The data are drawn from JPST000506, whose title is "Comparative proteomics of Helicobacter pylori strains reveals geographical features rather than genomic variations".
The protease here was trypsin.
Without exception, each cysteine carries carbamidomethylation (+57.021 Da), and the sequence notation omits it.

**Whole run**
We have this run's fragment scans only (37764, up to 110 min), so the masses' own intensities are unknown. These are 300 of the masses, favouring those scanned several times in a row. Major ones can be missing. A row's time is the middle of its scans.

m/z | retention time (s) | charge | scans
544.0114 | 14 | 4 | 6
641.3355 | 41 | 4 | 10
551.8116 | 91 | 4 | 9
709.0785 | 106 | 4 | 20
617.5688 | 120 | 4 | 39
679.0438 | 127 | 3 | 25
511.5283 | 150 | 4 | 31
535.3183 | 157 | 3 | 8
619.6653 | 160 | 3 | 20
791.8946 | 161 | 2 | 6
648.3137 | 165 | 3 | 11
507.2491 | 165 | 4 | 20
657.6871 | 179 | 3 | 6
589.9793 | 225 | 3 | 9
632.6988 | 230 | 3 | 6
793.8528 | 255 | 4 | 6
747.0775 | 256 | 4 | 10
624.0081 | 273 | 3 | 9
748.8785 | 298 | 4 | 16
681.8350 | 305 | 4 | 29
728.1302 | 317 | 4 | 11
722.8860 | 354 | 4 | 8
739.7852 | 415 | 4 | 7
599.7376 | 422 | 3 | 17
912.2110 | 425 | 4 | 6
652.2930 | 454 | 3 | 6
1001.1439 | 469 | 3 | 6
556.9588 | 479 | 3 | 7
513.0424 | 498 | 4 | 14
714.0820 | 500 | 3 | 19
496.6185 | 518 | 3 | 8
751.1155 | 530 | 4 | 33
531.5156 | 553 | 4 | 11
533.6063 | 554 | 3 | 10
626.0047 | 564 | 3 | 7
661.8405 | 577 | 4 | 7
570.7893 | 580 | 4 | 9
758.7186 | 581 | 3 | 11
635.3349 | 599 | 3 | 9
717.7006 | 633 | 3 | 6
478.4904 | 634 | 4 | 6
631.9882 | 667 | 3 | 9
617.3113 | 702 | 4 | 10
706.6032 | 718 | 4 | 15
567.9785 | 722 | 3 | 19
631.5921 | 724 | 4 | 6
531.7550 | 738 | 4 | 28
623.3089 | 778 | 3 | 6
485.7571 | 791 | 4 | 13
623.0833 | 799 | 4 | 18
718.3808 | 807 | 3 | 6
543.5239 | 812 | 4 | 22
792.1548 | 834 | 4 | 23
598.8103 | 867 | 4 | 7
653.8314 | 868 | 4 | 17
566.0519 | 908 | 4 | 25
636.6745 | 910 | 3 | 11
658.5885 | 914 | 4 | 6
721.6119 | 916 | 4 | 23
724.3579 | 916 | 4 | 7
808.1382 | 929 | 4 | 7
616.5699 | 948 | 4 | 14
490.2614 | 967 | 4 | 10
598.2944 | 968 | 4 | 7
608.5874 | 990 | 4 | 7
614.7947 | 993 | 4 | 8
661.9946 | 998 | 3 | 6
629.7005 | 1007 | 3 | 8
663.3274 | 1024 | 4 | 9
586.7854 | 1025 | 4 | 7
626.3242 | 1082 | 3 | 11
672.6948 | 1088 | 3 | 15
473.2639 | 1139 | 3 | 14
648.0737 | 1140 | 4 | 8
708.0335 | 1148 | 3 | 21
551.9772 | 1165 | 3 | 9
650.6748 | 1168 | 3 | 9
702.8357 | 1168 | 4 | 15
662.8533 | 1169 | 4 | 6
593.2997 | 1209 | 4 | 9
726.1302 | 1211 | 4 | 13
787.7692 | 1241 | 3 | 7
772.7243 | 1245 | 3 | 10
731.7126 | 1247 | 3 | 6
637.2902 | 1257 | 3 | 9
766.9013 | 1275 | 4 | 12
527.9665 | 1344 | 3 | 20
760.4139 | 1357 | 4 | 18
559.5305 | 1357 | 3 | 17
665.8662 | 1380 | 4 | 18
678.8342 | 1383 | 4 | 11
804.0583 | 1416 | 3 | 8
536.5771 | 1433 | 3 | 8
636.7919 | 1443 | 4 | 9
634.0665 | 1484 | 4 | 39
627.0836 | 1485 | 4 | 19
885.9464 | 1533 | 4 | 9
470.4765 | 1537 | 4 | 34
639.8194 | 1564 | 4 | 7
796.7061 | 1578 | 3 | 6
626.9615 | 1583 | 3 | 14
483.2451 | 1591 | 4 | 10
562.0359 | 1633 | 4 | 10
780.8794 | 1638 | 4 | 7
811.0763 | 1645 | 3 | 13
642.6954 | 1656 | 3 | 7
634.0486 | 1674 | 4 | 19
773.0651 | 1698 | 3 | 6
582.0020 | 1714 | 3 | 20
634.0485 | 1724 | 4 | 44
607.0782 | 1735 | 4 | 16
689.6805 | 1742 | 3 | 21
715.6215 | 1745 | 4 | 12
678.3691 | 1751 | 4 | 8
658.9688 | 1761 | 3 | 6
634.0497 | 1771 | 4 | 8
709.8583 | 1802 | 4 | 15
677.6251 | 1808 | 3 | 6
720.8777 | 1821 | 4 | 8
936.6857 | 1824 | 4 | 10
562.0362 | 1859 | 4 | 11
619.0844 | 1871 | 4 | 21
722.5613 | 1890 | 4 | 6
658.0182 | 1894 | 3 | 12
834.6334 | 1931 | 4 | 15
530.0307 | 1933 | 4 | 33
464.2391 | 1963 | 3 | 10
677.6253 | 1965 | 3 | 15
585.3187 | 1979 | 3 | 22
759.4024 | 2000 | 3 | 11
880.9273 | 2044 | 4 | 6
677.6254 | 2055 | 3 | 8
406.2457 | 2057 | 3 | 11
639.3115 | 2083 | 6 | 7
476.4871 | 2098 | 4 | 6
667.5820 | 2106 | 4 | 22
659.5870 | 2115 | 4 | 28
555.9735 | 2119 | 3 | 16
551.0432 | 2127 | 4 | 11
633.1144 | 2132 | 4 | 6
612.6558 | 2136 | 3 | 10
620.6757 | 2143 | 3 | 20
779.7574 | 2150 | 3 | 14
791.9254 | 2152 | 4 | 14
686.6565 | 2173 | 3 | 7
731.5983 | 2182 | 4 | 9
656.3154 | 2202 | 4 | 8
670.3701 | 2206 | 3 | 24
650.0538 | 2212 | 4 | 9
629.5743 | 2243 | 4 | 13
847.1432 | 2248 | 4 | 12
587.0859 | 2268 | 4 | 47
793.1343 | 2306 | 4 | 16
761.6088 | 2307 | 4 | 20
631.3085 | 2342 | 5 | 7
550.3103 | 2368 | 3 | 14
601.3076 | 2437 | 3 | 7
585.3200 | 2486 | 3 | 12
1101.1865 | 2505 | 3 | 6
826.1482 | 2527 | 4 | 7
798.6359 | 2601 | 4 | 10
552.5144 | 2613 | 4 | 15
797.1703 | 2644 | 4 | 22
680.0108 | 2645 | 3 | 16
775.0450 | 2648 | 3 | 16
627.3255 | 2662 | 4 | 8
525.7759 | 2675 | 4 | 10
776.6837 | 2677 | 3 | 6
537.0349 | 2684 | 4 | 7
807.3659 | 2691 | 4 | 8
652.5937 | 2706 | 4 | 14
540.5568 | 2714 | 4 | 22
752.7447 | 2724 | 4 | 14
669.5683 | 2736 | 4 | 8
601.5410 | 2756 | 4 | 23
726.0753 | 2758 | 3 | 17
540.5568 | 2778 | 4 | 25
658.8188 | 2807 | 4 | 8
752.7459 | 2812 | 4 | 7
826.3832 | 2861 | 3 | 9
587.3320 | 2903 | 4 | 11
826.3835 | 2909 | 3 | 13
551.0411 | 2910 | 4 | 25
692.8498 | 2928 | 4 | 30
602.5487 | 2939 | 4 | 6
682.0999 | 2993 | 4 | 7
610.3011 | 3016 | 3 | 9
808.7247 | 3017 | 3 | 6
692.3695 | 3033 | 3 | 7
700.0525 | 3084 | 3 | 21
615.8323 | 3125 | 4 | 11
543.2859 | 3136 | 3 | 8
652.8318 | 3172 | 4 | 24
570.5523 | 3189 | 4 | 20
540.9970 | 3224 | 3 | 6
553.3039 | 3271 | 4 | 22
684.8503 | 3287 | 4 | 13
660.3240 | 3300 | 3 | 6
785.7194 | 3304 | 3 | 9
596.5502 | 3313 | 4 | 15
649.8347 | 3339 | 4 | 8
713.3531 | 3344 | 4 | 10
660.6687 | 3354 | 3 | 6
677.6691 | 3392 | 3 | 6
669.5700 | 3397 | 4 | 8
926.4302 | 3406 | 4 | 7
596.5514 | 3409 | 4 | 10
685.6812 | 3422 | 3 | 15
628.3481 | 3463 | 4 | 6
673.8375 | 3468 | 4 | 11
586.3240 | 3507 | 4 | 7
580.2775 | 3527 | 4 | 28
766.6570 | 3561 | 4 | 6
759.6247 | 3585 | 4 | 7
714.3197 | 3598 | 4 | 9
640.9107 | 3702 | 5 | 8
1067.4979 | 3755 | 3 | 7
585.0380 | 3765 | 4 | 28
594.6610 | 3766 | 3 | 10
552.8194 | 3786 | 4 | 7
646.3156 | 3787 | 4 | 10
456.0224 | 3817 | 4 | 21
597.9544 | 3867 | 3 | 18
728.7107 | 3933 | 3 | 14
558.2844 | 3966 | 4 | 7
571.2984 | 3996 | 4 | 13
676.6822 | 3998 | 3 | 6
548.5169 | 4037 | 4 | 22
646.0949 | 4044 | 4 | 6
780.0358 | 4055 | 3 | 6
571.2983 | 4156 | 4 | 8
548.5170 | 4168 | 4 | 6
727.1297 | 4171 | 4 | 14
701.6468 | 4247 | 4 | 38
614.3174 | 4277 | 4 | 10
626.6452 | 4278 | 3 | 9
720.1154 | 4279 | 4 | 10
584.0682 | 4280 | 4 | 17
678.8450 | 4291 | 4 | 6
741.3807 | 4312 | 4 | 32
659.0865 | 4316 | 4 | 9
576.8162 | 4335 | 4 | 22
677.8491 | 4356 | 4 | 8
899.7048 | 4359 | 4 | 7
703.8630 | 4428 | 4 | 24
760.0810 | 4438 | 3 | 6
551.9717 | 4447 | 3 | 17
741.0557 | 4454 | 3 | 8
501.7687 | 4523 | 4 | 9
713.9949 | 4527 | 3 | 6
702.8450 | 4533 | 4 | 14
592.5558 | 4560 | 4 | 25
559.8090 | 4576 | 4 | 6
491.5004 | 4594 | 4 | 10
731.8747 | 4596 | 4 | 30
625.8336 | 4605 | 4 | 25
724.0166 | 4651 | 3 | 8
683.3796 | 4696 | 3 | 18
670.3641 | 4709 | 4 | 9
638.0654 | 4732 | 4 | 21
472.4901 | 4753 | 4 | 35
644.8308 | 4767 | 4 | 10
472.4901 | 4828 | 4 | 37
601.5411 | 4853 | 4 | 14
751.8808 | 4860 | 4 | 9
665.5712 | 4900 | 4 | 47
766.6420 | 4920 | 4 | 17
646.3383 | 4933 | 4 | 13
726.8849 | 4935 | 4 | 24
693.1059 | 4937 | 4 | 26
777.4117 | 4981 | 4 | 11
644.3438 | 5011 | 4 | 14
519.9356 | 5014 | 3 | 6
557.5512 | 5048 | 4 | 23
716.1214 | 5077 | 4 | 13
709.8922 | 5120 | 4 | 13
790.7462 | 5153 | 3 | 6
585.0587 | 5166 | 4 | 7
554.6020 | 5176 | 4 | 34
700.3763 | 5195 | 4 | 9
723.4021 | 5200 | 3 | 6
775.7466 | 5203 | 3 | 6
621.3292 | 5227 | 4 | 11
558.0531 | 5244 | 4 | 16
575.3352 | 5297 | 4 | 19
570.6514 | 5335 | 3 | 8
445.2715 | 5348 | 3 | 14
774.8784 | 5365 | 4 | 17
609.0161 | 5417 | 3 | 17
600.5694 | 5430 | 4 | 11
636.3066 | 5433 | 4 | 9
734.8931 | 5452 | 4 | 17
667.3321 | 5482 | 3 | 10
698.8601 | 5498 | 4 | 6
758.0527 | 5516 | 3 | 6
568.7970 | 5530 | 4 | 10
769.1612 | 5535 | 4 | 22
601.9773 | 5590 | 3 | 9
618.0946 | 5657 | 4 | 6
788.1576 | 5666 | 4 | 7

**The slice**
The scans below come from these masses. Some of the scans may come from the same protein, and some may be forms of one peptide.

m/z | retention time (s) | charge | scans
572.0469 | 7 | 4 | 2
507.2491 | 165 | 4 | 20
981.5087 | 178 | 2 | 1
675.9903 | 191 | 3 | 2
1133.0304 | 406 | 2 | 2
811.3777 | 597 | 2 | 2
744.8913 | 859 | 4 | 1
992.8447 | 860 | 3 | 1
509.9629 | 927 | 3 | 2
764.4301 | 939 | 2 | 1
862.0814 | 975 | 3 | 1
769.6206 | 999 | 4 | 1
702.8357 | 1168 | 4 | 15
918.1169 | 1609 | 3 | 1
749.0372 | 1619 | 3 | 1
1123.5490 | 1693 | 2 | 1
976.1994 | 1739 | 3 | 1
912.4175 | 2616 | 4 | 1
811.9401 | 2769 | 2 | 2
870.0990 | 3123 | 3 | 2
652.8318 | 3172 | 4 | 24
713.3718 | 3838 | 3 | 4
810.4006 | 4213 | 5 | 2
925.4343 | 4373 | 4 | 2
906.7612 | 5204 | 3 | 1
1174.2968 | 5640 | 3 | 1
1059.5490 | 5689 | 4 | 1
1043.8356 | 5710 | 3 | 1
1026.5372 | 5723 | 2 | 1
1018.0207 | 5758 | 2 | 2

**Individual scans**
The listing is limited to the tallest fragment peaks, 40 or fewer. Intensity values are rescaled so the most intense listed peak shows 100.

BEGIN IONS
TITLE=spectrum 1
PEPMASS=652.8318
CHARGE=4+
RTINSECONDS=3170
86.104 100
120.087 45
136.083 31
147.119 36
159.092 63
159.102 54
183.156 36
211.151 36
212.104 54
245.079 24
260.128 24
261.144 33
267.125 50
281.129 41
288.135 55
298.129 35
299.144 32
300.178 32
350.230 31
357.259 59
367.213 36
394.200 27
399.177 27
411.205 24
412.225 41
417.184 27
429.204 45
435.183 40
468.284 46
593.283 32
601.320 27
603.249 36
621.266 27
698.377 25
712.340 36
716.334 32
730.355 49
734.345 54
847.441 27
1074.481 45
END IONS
Best hit: FGTEWIILPNSLYGTWEDEPIK, 80%; else FGTEWIILPNSLYGTWEDEPLK, 10%
Mass alone cannot separate the I and L versions.
From: 5'-nucleotidase, lipoprotein e(P4) family (HGK51_06145, A0ABD7CDB6)
Ion assignments (first sequence): immonium W at 159.092; b3-H2O at 288.135; b4-H2O at 417.184; b4 at 435.183; y4-H2O at 468.284; y5 at 601.320; b5-H2O at 603.249; b5 at 621.266; y6-H2O at 712.340; b6-H2O at 716.334; y6 at 730.355; b6 at 734.345; b7 at 847.441

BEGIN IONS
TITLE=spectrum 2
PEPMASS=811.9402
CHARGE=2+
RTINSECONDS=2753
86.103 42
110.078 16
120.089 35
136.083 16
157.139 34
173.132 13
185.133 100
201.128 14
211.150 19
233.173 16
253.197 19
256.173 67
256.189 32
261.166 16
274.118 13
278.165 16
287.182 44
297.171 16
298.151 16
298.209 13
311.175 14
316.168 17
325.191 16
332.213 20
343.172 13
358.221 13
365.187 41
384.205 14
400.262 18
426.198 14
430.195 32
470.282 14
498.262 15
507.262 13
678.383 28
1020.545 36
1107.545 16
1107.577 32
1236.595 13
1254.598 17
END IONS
Best hit: ALALFSGGLDSLLSMK, 90%
From: ATP-binding protein (DB721_08495, A0A7Z6SR14)
Ion assignments: y3 at 365.187; y6 at 678.383; y10 at 1020.545; y11 at 1107.577

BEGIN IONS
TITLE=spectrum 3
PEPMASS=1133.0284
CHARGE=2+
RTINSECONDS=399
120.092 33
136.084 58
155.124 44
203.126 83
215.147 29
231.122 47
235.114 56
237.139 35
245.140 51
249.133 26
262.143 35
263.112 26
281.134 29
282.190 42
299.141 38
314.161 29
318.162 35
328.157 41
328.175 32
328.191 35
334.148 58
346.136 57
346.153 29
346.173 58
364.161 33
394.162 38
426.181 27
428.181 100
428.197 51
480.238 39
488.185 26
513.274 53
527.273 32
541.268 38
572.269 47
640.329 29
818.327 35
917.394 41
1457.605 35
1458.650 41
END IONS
Best hit: VMLTYSLPSNEIVMDFYDK, 60%; else none of these, 40%
From: Elongation factor 4 (lepA, O25122), if the peptide is right
Ion assignments: y2 at 262.143; y4 at 572.269; y6 at 818.327; y7 at 917.394

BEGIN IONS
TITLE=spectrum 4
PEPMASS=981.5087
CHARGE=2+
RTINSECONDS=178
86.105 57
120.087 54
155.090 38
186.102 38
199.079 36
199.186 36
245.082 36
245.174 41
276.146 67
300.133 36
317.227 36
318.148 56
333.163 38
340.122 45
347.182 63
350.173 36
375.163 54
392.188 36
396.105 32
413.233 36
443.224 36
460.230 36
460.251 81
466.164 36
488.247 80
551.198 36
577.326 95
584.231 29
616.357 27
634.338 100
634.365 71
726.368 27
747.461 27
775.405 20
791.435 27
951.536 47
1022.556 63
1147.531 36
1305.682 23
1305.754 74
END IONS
Best hit: EDLNNAGLIAGFIGPYGLK, 90%
From: Proline--tRNA ligase (proS, A0AAE7TS10)
Ion assignments: internal-GPYG at 375.163; y5 at 577.326; y12-NH3++ at 616.357; y6 at 634.365; y9 at 951.536; y10 at 1022.556; y13 at 1305.754

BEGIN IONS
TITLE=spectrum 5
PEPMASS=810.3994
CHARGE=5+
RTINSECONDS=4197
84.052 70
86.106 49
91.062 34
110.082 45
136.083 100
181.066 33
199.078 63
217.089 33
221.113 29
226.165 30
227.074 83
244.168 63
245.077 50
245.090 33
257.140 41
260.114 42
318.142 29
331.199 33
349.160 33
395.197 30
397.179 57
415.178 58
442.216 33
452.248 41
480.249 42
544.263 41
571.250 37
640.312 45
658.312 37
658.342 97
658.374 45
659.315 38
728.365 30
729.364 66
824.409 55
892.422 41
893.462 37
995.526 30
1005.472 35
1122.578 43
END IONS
Best hit: EDIMTQNYALMQHFVLVAQGMRPPVGEVYAPTESPK isolated at M+1, 40%; else EDIMTQN(deam)YALMQHFVLVAQGMRPPVGEVYAPTESPK, 10%; else none of these, 50%
A deamidated peptide is hard to tell from a heavier isotope of the unmodified one.
From: NADH-quinone oxidoreductase subunit D (nuoD, Q9ZJW4), if the peptide is right
Ion assignments (first sequence): y2 at 244.168; b2 at 245.077; y3 at 331.199; y5-NH3 at 544.263; y6 at 658.342; y7 at 729.364

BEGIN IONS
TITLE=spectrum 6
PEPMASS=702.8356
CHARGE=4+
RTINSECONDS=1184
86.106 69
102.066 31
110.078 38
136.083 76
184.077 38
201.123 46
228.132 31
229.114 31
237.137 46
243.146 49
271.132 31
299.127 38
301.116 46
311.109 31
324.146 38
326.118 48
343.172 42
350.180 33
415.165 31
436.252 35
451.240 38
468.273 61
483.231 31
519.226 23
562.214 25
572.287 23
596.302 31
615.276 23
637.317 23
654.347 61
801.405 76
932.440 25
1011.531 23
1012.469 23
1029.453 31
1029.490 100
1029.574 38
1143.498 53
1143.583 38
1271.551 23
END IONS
Best hit: NDANLSLATIEMTYQNPMFWHVGR, 90%
From: DNA replication regulator family protein (HK440_06830, A0AAE7ASE3)
Ion assignments: b3 at 301.116; b4 at 415.165; y4-NH3 at 451.240; y4 at 468.273; y9++ at 572.287; b6 at 615.276; y5-NH3 at 637.317; y5 at 654.347; y6 at 801.405; y7 at 932.440; y8-NH3 at 1012.469; y8 at 1029.490

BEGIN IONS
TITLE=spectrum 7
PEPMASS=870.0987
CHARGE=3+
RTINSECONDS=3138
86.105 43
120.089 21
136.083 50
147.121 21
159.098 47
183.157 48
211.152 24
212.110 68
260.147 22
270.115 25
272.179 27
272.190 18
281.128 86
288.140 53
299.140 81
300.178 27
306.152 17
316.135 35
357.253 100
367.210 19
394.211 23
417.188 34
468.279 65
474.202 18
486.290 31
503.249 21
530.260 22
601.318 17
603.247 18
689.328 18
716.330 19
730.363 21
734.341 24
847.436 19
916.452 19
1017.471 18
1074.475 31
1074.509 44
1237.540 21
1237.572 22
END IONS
Best hit: FGTEWIILPNSLYGTWEDEPIK, 80%; else FGTEWIILPNSLYGTWEDEPLK, 10%
Mass alone cannot separate the I and L versions.
From: 5'-nucleotidase, lipoprotein e(P4) family (HGK51_06145, A0ABD7CDB6)
Ion assignments (first sequence): b3-H2O at 288.140; y3 at 357.253; y4-H2O at 468.279; y4 at 486.290; internal-TEWI at 530.260; y5 at 601.318; b5-H2O at 603.247; b6-H2O at 716.330; y6 at 730.363; b6 at 734.341; b7 at 847.436; y7 at 916.452; y8 at 1017.471; y9 at 1074.509; y10 at 1237.572

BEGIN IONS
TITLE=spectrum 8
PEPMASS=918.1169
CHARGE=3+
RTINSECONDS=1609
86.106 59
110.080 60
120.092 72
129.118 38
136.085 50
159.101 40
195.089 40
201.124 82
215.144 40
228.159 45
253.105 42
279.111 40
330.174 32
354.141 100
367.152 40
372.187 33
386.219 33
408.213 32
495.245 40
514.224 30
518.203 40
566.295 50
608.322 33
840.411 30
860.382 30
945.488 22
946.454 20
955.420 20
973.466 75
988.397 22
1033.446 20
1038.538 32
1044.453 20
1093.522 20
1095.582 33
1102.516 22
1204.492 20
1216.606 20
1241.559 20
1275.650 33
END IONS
Best hit: DTHYPFVLLEASGNISLESINAYAK, 60%; else none of these, 40%
From: nicotinate-nucleotide diphosphorylase (carboxylating) (BB468_06450, A0AB36S369), if the peptide is right
Ion assignments: y2-NH3 at 201.124; b3 at 354.141; internal-SGNI at 372.187; y5 at 566.295; b7 at 860.382; a8 at 945.488; b8 at 973.466; y10 at 1095.582

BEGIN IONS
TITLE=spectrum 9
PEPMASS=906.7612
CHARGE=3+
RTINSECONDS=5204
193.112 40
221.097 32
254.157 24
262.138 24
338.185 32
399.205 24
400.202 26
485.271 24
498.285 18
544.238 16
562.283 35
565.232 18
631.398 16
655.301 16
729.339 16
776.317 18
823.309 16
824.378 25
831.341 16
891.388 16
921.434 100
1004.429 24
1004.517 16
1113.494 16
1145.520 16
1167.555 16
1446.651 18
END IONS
Best hit: GYDVLLLSDEIDAFVM(ox)PGVNEYDK, 60%; else none of these, 40%
From: Chaperone protein HtpG (htpG, P56116), if the peptide is right
Ion assignments: y2 at 262.138; y7 at 824.378; y8 at 921.434; y10 at 1167.555

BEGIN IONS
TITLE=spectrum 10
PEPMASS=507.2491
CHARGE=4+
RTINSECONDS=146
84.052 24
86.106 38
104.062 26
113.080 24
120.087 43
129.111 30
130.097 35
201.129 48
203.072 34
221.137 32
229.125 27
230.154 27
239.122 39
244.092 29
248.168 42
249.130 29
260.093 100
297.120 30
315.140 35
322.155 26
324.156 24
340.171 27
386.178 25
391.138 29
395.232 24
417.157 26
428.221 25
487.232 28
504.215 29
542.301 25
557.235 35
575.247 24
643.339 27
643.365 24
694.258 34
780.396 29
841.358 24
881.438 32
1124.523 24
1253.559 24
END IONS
Best hit: SDGMLAVVENETHTFFTK, 99%
From: Beta sliding clamp (EC547_06950, A0AB37UY41)
Ion assignments: y2-H2O at 230.154; internal-HTF at 386.178; y3 at 395.232; b5 at 504.215; y4 at 542.301; b6-H2O at 557.235; b6 at 575.247; y5 at 643.339; y6 at 780.396; y7 at 881.438; y9 at 1124.523; y10 at 1253.559

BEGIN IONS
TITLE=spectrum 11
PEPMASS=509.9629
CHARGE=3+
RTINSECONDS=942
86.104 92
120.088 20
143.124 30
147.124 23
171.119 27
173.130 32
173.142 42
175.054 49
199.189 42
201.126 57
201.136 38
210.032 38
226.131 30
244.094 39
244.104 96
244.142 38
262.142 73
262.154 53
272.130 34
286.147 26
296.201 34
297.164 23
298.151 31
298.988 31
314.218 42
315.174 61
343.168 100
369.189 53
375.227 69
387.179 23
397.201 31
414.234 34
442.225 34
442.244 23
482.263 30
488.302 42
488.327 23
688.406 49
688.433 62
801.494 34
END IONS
Best hit: VAGDVVDALSIIIDK, 99%
From: Elongation factor 4 (lepA, O25122)
Ion assignments: internal-AGD at 244.094; y2 at 262.142; b4 at 343.168; y3 at 375.227; b5 at 442.225; y4 at 488.302; y6 at 688.433; y7 at 801.494

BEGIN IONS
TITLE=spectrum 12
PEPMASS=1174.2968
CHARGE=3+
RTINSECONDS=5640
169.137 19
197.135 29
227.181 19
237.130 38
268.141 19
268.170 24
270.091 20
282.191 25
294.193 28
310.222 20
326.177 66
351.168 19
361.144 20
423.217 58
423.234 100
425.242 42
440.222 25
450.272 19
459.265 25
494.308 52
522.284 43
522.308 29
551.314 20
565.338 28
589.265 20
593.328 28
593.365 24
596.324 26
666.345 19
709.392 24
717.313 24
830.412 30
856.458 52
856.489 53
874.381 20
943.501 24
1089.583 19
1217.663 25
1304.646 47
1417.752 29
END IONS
Best hit: LLTYNGDLALVGLPPVEVAPALSVFDFIHLGNR, 60%; else none of these, 40%
From: Alcohol dehydrogenase (BIZ48_05780, A0A1Q9J8M6), if the peptide is right
Ion assignments: y4 at 459.265; y5 at 596.324; y20++ at 1089.583; y12 at 1417.752

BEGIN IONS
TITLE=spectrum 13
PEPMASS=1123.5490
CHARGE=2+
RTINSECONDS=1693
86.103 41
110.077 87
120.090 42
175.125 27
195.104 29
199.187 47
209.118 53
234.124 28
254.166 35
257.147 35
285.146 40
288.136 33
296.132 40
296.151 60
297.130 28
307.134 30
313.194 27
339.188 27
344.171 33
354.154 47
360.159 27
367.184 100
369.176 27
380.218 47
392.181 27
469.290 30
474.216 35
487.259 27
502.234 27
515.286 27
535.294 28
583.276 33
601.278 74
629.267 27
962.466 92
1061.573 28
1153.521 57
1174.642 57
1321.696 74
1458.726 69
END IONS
Best hit: TGHAYAWHFLVSGWSALWR isolated at M+1, 55%; else none of these, 45%
From: Hydantoinase B/oxoprolinase family protein (HG562_03450, A0AAE7TSL7), if the peptide is right
Ion assignments: b3 at 296.132; y2-NH3 at 344.171; b6 at 601.278; y8 at 962.466; y9 at 1061.573; y10 at 1174.642; y11 at 1321.696

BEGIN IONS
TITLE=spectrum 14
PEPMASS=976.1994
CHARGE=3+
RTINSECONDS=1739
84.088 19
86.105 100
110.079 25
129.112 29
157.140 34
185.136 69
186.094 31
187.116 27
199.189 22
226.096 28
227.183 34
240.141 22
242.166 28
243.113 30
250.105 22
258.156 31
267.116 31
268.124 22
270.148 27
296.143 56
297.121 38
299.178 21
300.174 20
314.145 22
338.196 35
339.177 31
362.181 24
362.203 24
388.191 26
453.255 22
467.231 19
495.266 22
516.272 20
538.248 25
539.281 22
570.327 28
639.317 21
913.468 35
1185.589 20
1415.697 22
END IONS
Best hit: SVTVLAEPNRNAGVSLGEILTQVSKNTK isolated at M+1, 15%; else SVTVLAEPNRN(deam)AGVSLGEILTQVSKNTK, 5%; else TPHIISTGGGIIM(ox)HENLKGLGITFYLK, 5%; else none of these, 75%
From: Efflux RND transporter permease subunit HefC (hefC, A0AAE7PBM1), if the peptide is right
Ion assignments (first sequence): immonium R at 129.112; b3-H2O at 270.148; y3 at 362.203; y8++ at 453.255

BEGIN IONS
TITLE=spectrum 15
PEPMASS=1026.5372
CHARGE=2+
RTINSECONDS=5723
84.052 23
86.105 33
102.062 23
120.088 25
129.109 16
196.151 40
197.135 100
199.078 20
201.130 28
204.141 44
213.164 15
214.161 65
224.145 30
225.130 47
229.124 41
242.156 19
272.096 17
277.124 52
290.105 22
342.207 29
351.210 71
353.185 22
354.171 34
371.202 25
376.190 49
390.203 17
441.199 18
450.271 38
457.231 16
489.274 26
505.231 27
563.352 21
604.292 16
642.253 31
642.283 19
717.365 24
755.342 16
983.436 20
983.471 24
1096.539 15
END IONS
Best hit: QLESSDLLDLFEVLVFGK, 60%; else none of these, 40%
From: UPF0174 protein HP_1588 (HP_1588, O26107) (or a close relative), if the peptide is right
Ion assignments: y3 at 351.210; b3-H2O at 353.185; b3-NH3 at 354.171; internal-DLF at 376.190; internal-LFE at 390.203; b4-NH3 at 441.199; y4 at 450.271; internal-DLLD at 457.231; internal-LDLF at 489.274; internal-DLFE at 505.231; y5 at 563.352; b6-H2O at 642.283; b9-H2O at 983.471; b10-H2O at 1096.539

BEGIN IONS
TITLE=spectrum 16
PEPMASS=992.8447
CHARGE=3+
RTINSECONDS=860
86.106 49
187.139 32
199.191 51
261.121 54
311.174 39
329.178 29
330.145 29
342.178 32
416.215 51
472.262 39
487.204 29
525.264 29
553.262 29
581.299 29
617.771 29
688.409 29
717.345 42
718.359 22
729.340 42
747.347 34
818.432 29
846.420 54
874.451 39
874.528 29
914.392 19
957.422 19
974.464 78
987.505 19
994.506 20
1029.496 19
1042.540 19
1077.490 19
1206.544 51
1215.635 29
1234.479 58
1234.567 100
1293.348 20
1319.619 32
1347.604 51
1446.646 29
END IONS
Best hit: IRSDMGSVQMELVTTINNISVTQVNVK, 60%; else none of these, 40%
From: Flagellin B (flaB, Q07911), if the peptide is right
Ion assignments: internal-INN at 342.178; internal-SVTQ at 416.215; b10++ at 553.262; b11++ at 617.771; y6 at 688.409; b7-H2O at 729.340; b7 at 747.347; b8 at 846.420; b9 at 974.464; b11 at 1234.567

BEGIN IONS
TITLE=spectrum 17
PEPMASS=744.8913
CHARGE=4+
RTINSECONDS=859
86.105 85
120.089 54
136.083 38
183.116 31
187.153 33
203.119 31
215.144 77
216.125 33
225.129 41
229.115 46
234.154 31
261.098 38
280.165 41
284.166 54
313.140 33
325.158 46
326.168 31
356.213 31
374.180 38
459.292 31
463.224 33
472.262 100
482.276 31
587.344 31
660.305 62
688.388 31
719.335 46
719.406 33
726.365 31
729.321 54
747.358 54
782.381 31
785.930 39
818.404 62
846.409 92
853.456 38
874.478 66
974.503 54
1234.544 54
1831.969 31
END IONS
Best hit: IRSDMGSVQMELVTTINNISVTQVNVK, 90%
From: Flagellin B (flaB, Q07911)
Ion assignments: b7++ at 374.180; y4 at 459.292; y5 at 587.344; b6 at 660.305; y6 at 688.388; b7-H2O at 729.321; b7 at 747.358; b8 at 846.409; y8 at 874.478; b11 at 1234.544

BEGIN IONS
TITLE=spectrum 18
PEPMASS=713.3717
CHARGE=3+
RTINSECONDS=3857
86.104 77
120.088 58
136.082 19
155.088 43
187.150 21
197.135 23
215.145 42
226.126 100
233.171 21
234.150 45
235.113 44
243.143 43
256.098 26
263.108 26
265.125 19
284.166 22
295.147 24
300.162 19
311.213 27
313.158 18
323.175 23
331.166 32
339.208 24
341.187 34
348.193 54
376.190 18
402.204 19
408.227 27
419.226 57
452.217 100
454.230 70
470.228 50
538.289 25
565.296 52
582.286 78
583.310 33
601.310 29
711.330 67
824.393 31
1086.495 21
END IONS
Best hit: EGSLTLIPGALDFLEYANSK, 90%
From: 5'-nucleotidase, lipoprotein e(P4) family (HGK51_06145, A0ABD7CDB6)
Ion assignments: b3-H2O at 256.098; y3-NH3 at 331.166; y3 at 348.193; y4-NH3 at 402.204; y4 at 419.226; internal-PGALD at 454.230; b5-H2O at 470.228; y5 at 582.286; b6-H2O at 583.310; b6 at 601.310; y6 at 711.330; y9 at 1086.495

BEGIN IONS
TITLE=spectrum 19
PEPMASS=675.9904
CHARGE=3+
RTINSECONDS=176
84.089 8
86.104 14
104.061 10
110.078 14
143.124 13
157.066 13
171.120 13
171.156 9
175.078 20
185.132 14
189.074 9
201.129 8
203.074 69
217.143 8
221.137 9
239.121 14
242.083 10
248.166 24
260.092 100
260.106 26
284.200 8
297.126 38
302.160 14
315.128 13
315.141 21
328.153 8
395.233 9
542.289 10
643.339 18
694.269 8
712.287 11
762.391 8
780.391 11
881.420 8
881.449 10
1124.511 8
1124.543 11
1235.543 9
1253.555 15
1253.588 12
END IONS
Same neutral mass as scan 10, in a different charge state. Shared peaks include scan 10's y3, y4, y5, y6, y7 and y9.
Best hit: SDGMLAVVENETHTFFTK, 90%
From: Beta sliding clamp (EC547_06950, A0AB37UY41)
Ion assignments: b3 at 260.092; y3 at 395.233; y4 at 542.289; y5 at 643.339; y6-H2O at 762.391; y6 at 780.391; y7 at 881.449; y9 at 1124.543; y10 at 1253.588

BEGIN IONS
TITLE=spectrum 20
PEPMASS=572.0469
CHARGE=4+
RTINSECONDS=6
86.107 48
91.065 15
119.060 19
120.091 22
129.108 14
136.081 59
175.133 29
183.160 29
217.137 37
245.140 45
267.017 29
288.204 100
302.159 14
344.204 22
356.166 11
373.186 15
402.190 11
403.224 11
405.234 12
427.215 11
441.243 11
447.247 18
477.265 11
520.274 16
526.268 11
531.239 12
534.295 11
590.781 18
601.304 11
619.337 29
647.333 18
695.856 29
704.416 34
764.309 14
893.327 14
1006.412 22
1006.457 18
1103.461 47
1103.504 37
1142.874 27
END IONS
Best hit: PFVFAGLYPIETDRFEDLR, 90%
From: Elongation factor 4 (lepA, O25122)
Ion assignments: a2 at 217.137; y2 at 288.204; b3 at 344.204; internal-TDR at 373.186; y3 at 403.224; y8++ at 526.268; y9++ at 590.781; b6-H2O at 601.304; b6 at 619.337; y10++ at 647.333; y11++ at 695.856

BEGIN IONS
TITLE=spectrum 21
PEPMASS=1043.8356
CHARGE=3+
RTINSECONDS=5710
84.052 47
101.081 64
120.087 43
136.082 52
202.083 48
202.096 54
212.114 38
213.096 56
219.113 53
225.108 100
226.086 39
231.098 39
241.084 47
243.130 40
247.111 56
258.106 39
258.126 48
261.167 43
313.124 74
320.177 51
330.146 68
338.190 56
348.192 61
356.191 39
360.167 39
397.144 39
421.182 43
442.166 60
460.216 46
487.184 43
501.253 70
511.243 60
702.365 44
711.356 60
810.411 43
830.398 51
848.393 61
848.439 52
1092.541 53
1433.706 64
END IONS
Best hit: SNQEYTFQTEINQLLDLMIHSLYSNK, 90%
From: Chaperone protein HtpG (htpG, P56116)
Ion assignments: b2 at 202.083; b3 at 330.146; y3 at 348.192; y6++ at 356.191; b4-NH3 at 442.166; internal-HSLY at 501.253; y4 at 511.243; y6 at 711.356; y7 at 848.439; y9 at 1092.541

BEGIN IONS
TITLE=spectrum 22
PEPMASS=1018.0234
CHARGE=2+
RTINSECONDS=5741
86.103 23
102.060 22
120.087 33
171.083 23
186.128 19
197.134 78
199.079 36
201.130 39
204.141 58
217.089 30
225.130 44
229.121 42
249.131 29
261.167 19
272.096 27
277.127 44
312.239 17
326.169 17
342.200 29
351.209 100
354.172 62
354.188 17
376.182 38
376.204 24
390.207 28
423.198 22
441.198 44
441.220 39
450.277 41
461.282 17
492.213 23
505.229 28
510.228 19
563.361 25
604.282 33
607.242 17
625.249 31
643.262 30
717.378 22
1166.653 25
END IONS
Best hit: (pyro)-QLESSDLLDLFEVLVFGK, 90%
From: UPF0174 protein HP_1588 (HP_1588, O26107) (or a close relative)
Ion assignments: a2 at 197.134; b2 at 225.130; a3 at 326.169; y3 at 351.209; b3 at 354.172; internal-LFE at 390.207; b4-H2O at 423.198; b4 at 441.198; y4 at 450.277; b5-H2O at 510.228; y5 at 563.361; b6-H2O at 625.249; b6 at 643.262; y10 at 1166.653

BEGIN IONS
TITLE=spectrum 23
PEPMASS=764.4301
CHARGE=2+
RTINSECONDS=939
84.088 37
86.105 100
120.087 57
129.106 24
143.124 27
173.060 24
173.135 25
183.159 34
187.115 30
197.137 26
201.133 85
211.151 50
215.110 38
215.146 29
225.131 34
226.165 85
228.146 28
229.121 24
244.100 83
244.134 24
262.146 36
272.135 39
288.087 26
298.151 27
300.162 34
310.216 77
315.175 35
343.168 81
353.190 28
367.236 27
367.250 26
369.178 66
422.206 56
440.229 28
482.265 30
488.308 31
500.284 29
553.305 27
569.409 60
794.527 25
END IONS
Best hit: VAGDVVDALSIIIDK, 60%; else none of these, 40%
From: Elongation factor 4 (lepA, O25122), if the peptide is right
Ion assignments: b4 at 343.168; y4 at 488.308

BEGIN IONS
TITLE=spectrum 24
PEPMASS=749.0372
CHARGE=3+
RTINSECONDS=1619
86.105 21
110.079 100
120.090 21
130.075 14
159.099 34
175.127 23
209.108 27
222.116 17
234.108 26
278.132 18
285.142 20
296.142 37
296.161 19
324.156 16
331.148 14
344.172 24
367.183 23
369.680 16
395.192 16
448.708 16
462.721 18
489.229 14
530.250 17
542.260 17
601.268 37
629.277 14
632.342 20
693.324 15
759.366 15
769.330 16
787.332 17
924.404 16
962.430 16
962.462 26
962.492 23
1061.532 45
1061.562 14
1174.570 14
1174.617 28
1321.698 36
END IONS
Best hit: TGHAYAWHFLVSGWSALWR, 90%
From: Hydantoinase B/oxoprolinase family protein (HG562_03450, A0AAE7TSL7)
Ion assignments: y2-NH3 at 344.172; b6 at 601.268; y5 at 632.342; b7-H2O at 769.330; b7 at 787.332; b8 at 924.404; y8 at 962.492; y9 at 1061.562; y10 at 1174.617; y11 at 1321.698

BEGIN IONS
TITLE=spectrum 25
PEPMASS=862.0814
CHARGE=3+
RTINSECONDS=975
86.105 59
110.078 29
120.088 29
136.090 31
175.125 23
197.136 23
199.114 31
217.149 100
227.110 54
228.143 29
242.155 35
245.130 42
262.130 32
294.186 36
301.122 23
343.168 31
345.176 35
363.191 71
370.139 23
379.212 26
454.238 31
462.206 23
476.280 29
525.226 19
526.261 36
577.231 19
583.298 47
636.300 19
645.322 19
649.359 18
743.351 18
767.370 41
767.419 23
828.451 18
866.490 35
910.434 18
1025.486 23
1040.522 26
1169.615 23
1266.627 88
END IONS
Best hit: LQLNDCALNFEPESSVALGFGFR, 90%
From: Elongation factor 4 (lepA, O25122)
Ion assignments: internal-SSVA at 345.176; y3 at 379.212; y5 at 583.298; y7 at 767.419; y8 at 866.490; b8-H2O at 910.434; b9-NH3 at 1025.486; y11 at 1169.615; y12 at 1266.627

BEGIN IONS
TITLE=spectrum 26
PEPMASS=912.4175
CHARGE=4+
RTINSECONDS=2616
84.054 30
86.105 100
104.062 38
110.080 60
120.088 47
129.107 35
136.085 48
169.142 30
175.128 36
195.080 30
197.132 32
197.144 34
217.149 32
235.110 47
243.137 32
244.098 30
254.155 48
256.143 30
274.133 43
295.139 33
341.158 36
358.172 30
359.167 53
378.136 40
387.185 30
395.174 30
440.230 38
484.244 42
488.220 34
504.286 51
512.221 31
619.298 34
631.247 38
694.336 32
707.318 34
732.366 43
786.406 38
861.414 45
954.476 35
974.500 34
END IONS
Best hit: ELDFDVPVGNYGDSYDRYCLYMLEIDESIR, 40%; else none of these, 60%
From: NADH-quinone oxidoreductase subunit D (nuoD, Q9ZJW4), if the peptide is right
Ion assignments: b2 at 243.137; y4 at 504.286; y5 at 619.298; y8 at 974.500

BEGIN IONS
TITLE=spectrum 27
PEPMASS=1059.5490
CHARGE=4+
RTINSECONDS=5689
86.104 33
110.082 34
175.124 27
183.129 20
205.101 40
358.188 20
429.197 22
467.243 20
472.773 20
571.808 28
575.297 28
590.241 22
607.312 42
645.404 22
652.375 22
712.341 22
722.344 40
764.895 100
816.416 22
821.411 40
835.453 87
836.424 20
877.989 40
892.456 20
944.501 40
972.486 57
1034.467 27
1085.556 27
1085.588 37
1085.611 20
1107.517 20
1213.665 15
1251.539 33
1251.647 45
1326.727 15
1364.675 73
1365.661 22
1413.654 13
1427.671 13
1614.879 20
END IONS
Best hit: IRAPSFYHIGALSDILVGQYLADAVTVIGSTNAVFGEVDR, 90%
From: NADH-quinone oxidoreductase subunit D (nuoD, Q9ZJW4)
Ion assignments: b10++ at 571.808; y6 at 722.344; b14++ at 764.895; y7 at 821.411; b7 at 835.453; b16++ at 877.989; y8 at 892.456; b9 at 1085.588; b12 at 1326.727; y13 at 1364.675

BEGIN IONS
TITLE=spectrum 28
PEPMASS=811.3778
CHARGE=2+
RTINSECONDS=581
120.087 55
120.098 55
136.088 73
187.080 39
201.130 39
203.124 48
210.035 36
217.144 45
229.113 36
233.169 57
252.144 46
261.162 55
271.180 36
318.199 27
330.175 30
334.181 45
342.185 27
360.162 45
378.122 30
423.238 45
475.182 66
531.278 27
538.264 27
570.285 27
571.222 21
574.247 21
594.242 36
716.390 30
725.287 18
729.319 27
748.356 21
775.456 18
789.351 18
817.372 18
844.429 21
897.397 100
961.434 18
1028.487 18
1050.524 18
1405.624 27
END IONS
Best hit: not identified

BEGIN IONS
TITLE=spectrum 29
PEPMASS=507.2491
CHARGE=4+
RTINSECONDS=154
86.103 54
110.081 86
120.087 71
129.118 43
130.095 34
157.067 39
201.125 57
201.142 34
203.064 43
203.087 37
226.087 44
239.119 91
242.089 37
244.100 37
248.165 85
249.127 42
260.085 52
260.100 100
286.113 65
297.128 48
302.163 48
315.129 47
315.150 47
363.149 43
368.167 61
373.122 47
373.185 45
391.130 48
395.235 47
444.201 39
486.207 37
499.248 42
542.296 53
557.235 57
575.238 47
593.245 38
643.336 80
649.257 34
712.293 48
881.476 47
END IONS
The same precursor as scan 10 and at about the same time. Recurring here: that scan's b6, y3, y4 and y5.
Best hit: SDGMLAVVENETHTFFTK, 90%
From: Beta sliding clamp (EC547_06950, A0AB37UY41)
Ion assignments: b2 at 203.064; y2 at 248.165; b3 at 260.085; b4-H2O at 373.122; b4 at 391.130; y3 at 395.235; b5-H2O at 486.207; y4 at 542.296; b6-H2O at 557.235; b6 at 575.238; y5 at 643.336

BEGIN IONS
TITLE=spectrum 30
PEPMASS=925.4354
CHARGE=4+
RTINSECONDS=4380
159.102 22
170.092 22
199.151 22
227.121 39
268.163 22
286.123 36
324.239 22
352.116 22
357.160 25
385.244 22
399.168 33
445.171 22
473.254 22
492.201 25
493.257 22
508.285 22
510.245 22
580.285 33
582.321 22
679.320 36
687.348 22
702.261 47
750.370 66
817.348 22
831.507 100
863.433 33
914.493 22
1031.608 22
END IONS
Best hit: DGLNHAAAIWNPEGDMGDVEIWEM(ox)AEPLLYLGR, 45%; else DGLNHAAAIWNPEGDM(ox)GDVEIWEMAEPLLYLGR, 15%; else none of these, 40%
The peaks do not settle the modification site.
From: Hydantoinase B/oxoprolinase family protein (HG562_03450, A0AAE7TSL7), if the peptide is right
Ion assignments (first sequence): internal-M(ox)AEP at 445.171; y4 at 508.285; b7 at 679.320; y7 at 831.507; b9 at 863.433; y9 at 1031.608

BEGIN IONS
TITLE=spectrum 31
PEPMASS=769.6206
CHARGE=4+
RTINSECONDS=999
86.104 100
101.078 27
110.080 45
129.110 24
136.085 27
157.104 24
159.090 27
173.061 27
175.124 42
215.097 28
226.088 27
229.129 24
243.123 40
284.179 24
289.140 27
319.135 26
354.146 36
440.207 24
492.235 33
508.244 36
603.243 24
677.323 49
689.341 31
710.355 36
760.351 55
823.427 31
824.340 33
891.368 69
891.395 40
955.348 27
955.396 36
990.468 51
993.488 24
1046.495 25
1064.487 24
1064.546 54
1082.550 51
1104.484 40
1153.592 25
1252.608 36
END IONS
Best hit: GVELSNHLTSAVALIGDEQNAMM(ox)ANWMR isolated at M+1, 40%; else GVELSNHLTSAVALIGDEQNAM(ox)MANWMR isolated at M+1, 10%; else GVELSN(deam)HLTSAVALIGDEQNAMM(ox)ANWMR, 5%; else none of these, 45%
From: a variant or close relative of Chaperone protein HtpG (htpG, P56116), if the peptide is right
Ion assignments (first sequence): immonium W at 159.090; y3 at 492.235; y5 at 677.323; y6-CH4SO at 760.351; y6 at 824.340; y7-CH4SO at 891.395; y7 at 955.396; y20-NH3++ at 1104.484

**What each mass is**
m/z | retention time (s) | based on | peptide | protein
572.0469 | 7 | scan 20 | PFVFAGLYPIETDRFEDLR | lepA
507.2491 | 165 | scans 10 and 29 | SDGMLAVVENETHTFFTK | Beta sliding clamp (A0AB37UY41)
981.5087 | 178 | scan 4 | EDLNNAGLIAGFIGPYGLK | proS
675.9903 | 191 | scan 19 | SDGMLAVVENETHTFFTK | Beta sliding clamp (A0AB37UY41)
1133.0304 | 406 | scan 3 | VMLTYSLPSNEIVMDFYDK (uncertain) | lepA, if the peptide is right
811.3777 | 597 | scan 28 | no label | -
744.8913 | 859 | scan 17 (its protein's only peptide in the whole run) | IRSDMGSVQMELVTTINNISVTQVNVK | flaB (rests on one peptide)
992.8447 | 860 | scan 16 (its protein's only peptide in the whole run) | IRSDMGSVQMELVTTINNISVTQVNVK (uncertain) | flaB, if the peptide is right (rests on one peptide)
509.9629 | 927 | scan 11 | VAGDVVDALSIIIDK | lepA
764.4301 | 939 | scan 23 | VAGDVVDALSIIIDK (uncertain) | lepA, if the peptide is right
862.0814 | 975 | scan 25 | LQLNDCALNFEPESSVALGFGFR | lepA
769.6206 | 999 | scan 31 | GVELSNHLTSAVALIGDEQNAMM(ox)ANWMR isolated at M+1 (only a guess) | a variant or close relative of htpG, if the peptide is right
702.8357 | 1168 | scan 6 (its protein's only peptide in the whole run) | NDANLSLATIEMTYQNPMFWHVGR | DNA replication regulator family protein (A0AAE7ASE3) (rests on one peptide)
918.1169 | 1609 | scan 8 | DTHYPFVLLEASGNISLESINAYAK (uncertain) | nicotinate-nucleotide diphosphorylase (carboxylating) (A0AB36S369), if the peptide is right
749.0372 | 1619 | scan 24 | TGHAYAWHFLVSGWSALWR | Hydantoinase B/oxoprolinase family protein (A0AAE7TSL7)
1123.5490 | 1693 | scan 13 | TGHAYAWHFLVSGWSALWR isolated at M+1 (uncertain) | Hydantoinase B/oxoprolinase family protein (A0AAE7TSL7), if the peptide is right
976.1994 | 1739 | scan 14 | SVTVLAEPNRNAGVSLGEILTQVSKNTK isolated at M+1 (only a guess) | hefC, if the peptide is right
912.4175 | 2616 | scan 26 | ELDFDVPVGNYGDSYDRYCLYMLEIDESIR (only a guess) | nuoD, if the peptide is right
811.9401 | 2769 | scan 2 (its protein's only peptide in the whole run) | ALALFSGGLDSLLSMK | ATP-binding protein (A0A7Z6SR14) (rests on one peptide)
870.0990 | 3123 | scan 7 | FGTEWIILPNSLYGTWEDEPIK (I or L uncertain) | 5'-nucleotidase, lipoprotein e(P4) family (A0ABD7CDB6)
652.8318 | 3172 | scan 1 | FGTEWIILPNSLYGTWEDEPIK (I or L uncertain) | 5'-nucleotidase, lipoprotein e(P4) family (A0ABD7CDB6)
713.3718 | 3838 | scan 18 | EGSLTLIPGALDFLEYANSK | 5'-nucleotidase, lipoprotein e(P4) family (A0ABD7CDB6)
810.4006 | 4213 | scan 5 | EDIMTQNYALMQHFVLVAQGMRPPVGEVYAPTESPK isolated at M+1 (only a guess) | nuoD, if the peptide is right
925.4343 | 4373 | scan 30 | DGLNHAAAIWNPEGDMGDVEIWEM(ox)AEPLLYLGR (only a guess) | Hydantoinase B/oxoprolinase family protein (A0AAE7TSL7), if the peptide is right
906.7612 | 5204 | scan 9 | GYDVLLLSDEIDAFVM(ox)PGVNEYDK (uncertain) | htpG, if the peptide is right
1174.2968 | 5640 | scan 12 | LLTYNGDLALVGLPPVEVAPALSVFDFIHLGNR (uncertain) | Alcohol dehydrogenase (A0A1Q9J8M6), if the peptide is right
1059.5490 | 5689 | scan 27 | IRAPSFYHIGALSDILVGQYLADAVTVIGSTNAVFGEVDR | nuoD
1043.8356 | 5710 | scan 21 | SNQEYTFQTEINQLLDLMIHSLYSNK | htpG
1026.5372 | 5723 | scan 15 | QLESSDLLDLFEVLVFGK (uncertain) | HP_1588 (or a close relative), if the peptide is right
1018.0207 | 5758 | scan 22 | (pyro)-QLESSDLLDLFEVLVFGK | HP_1588 (or a close relative)

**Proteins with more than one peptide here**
- Scans 1, 7 and 18: 2 peptides of 5'-nucleotidase, lipoprotein e(P4) family (HGK51_06145, A0ABD7CDB6). These scans cover residues 106-125 and 218-239 of its 245 residues.
- Scans 11, 20 and 25: 3 peptides of Elongation factor 4 (lepA, O25122). These scans cover residues 299-317, 323-345 and 494-508 of its 602 residues. Scans 3 and 23 may belong here too.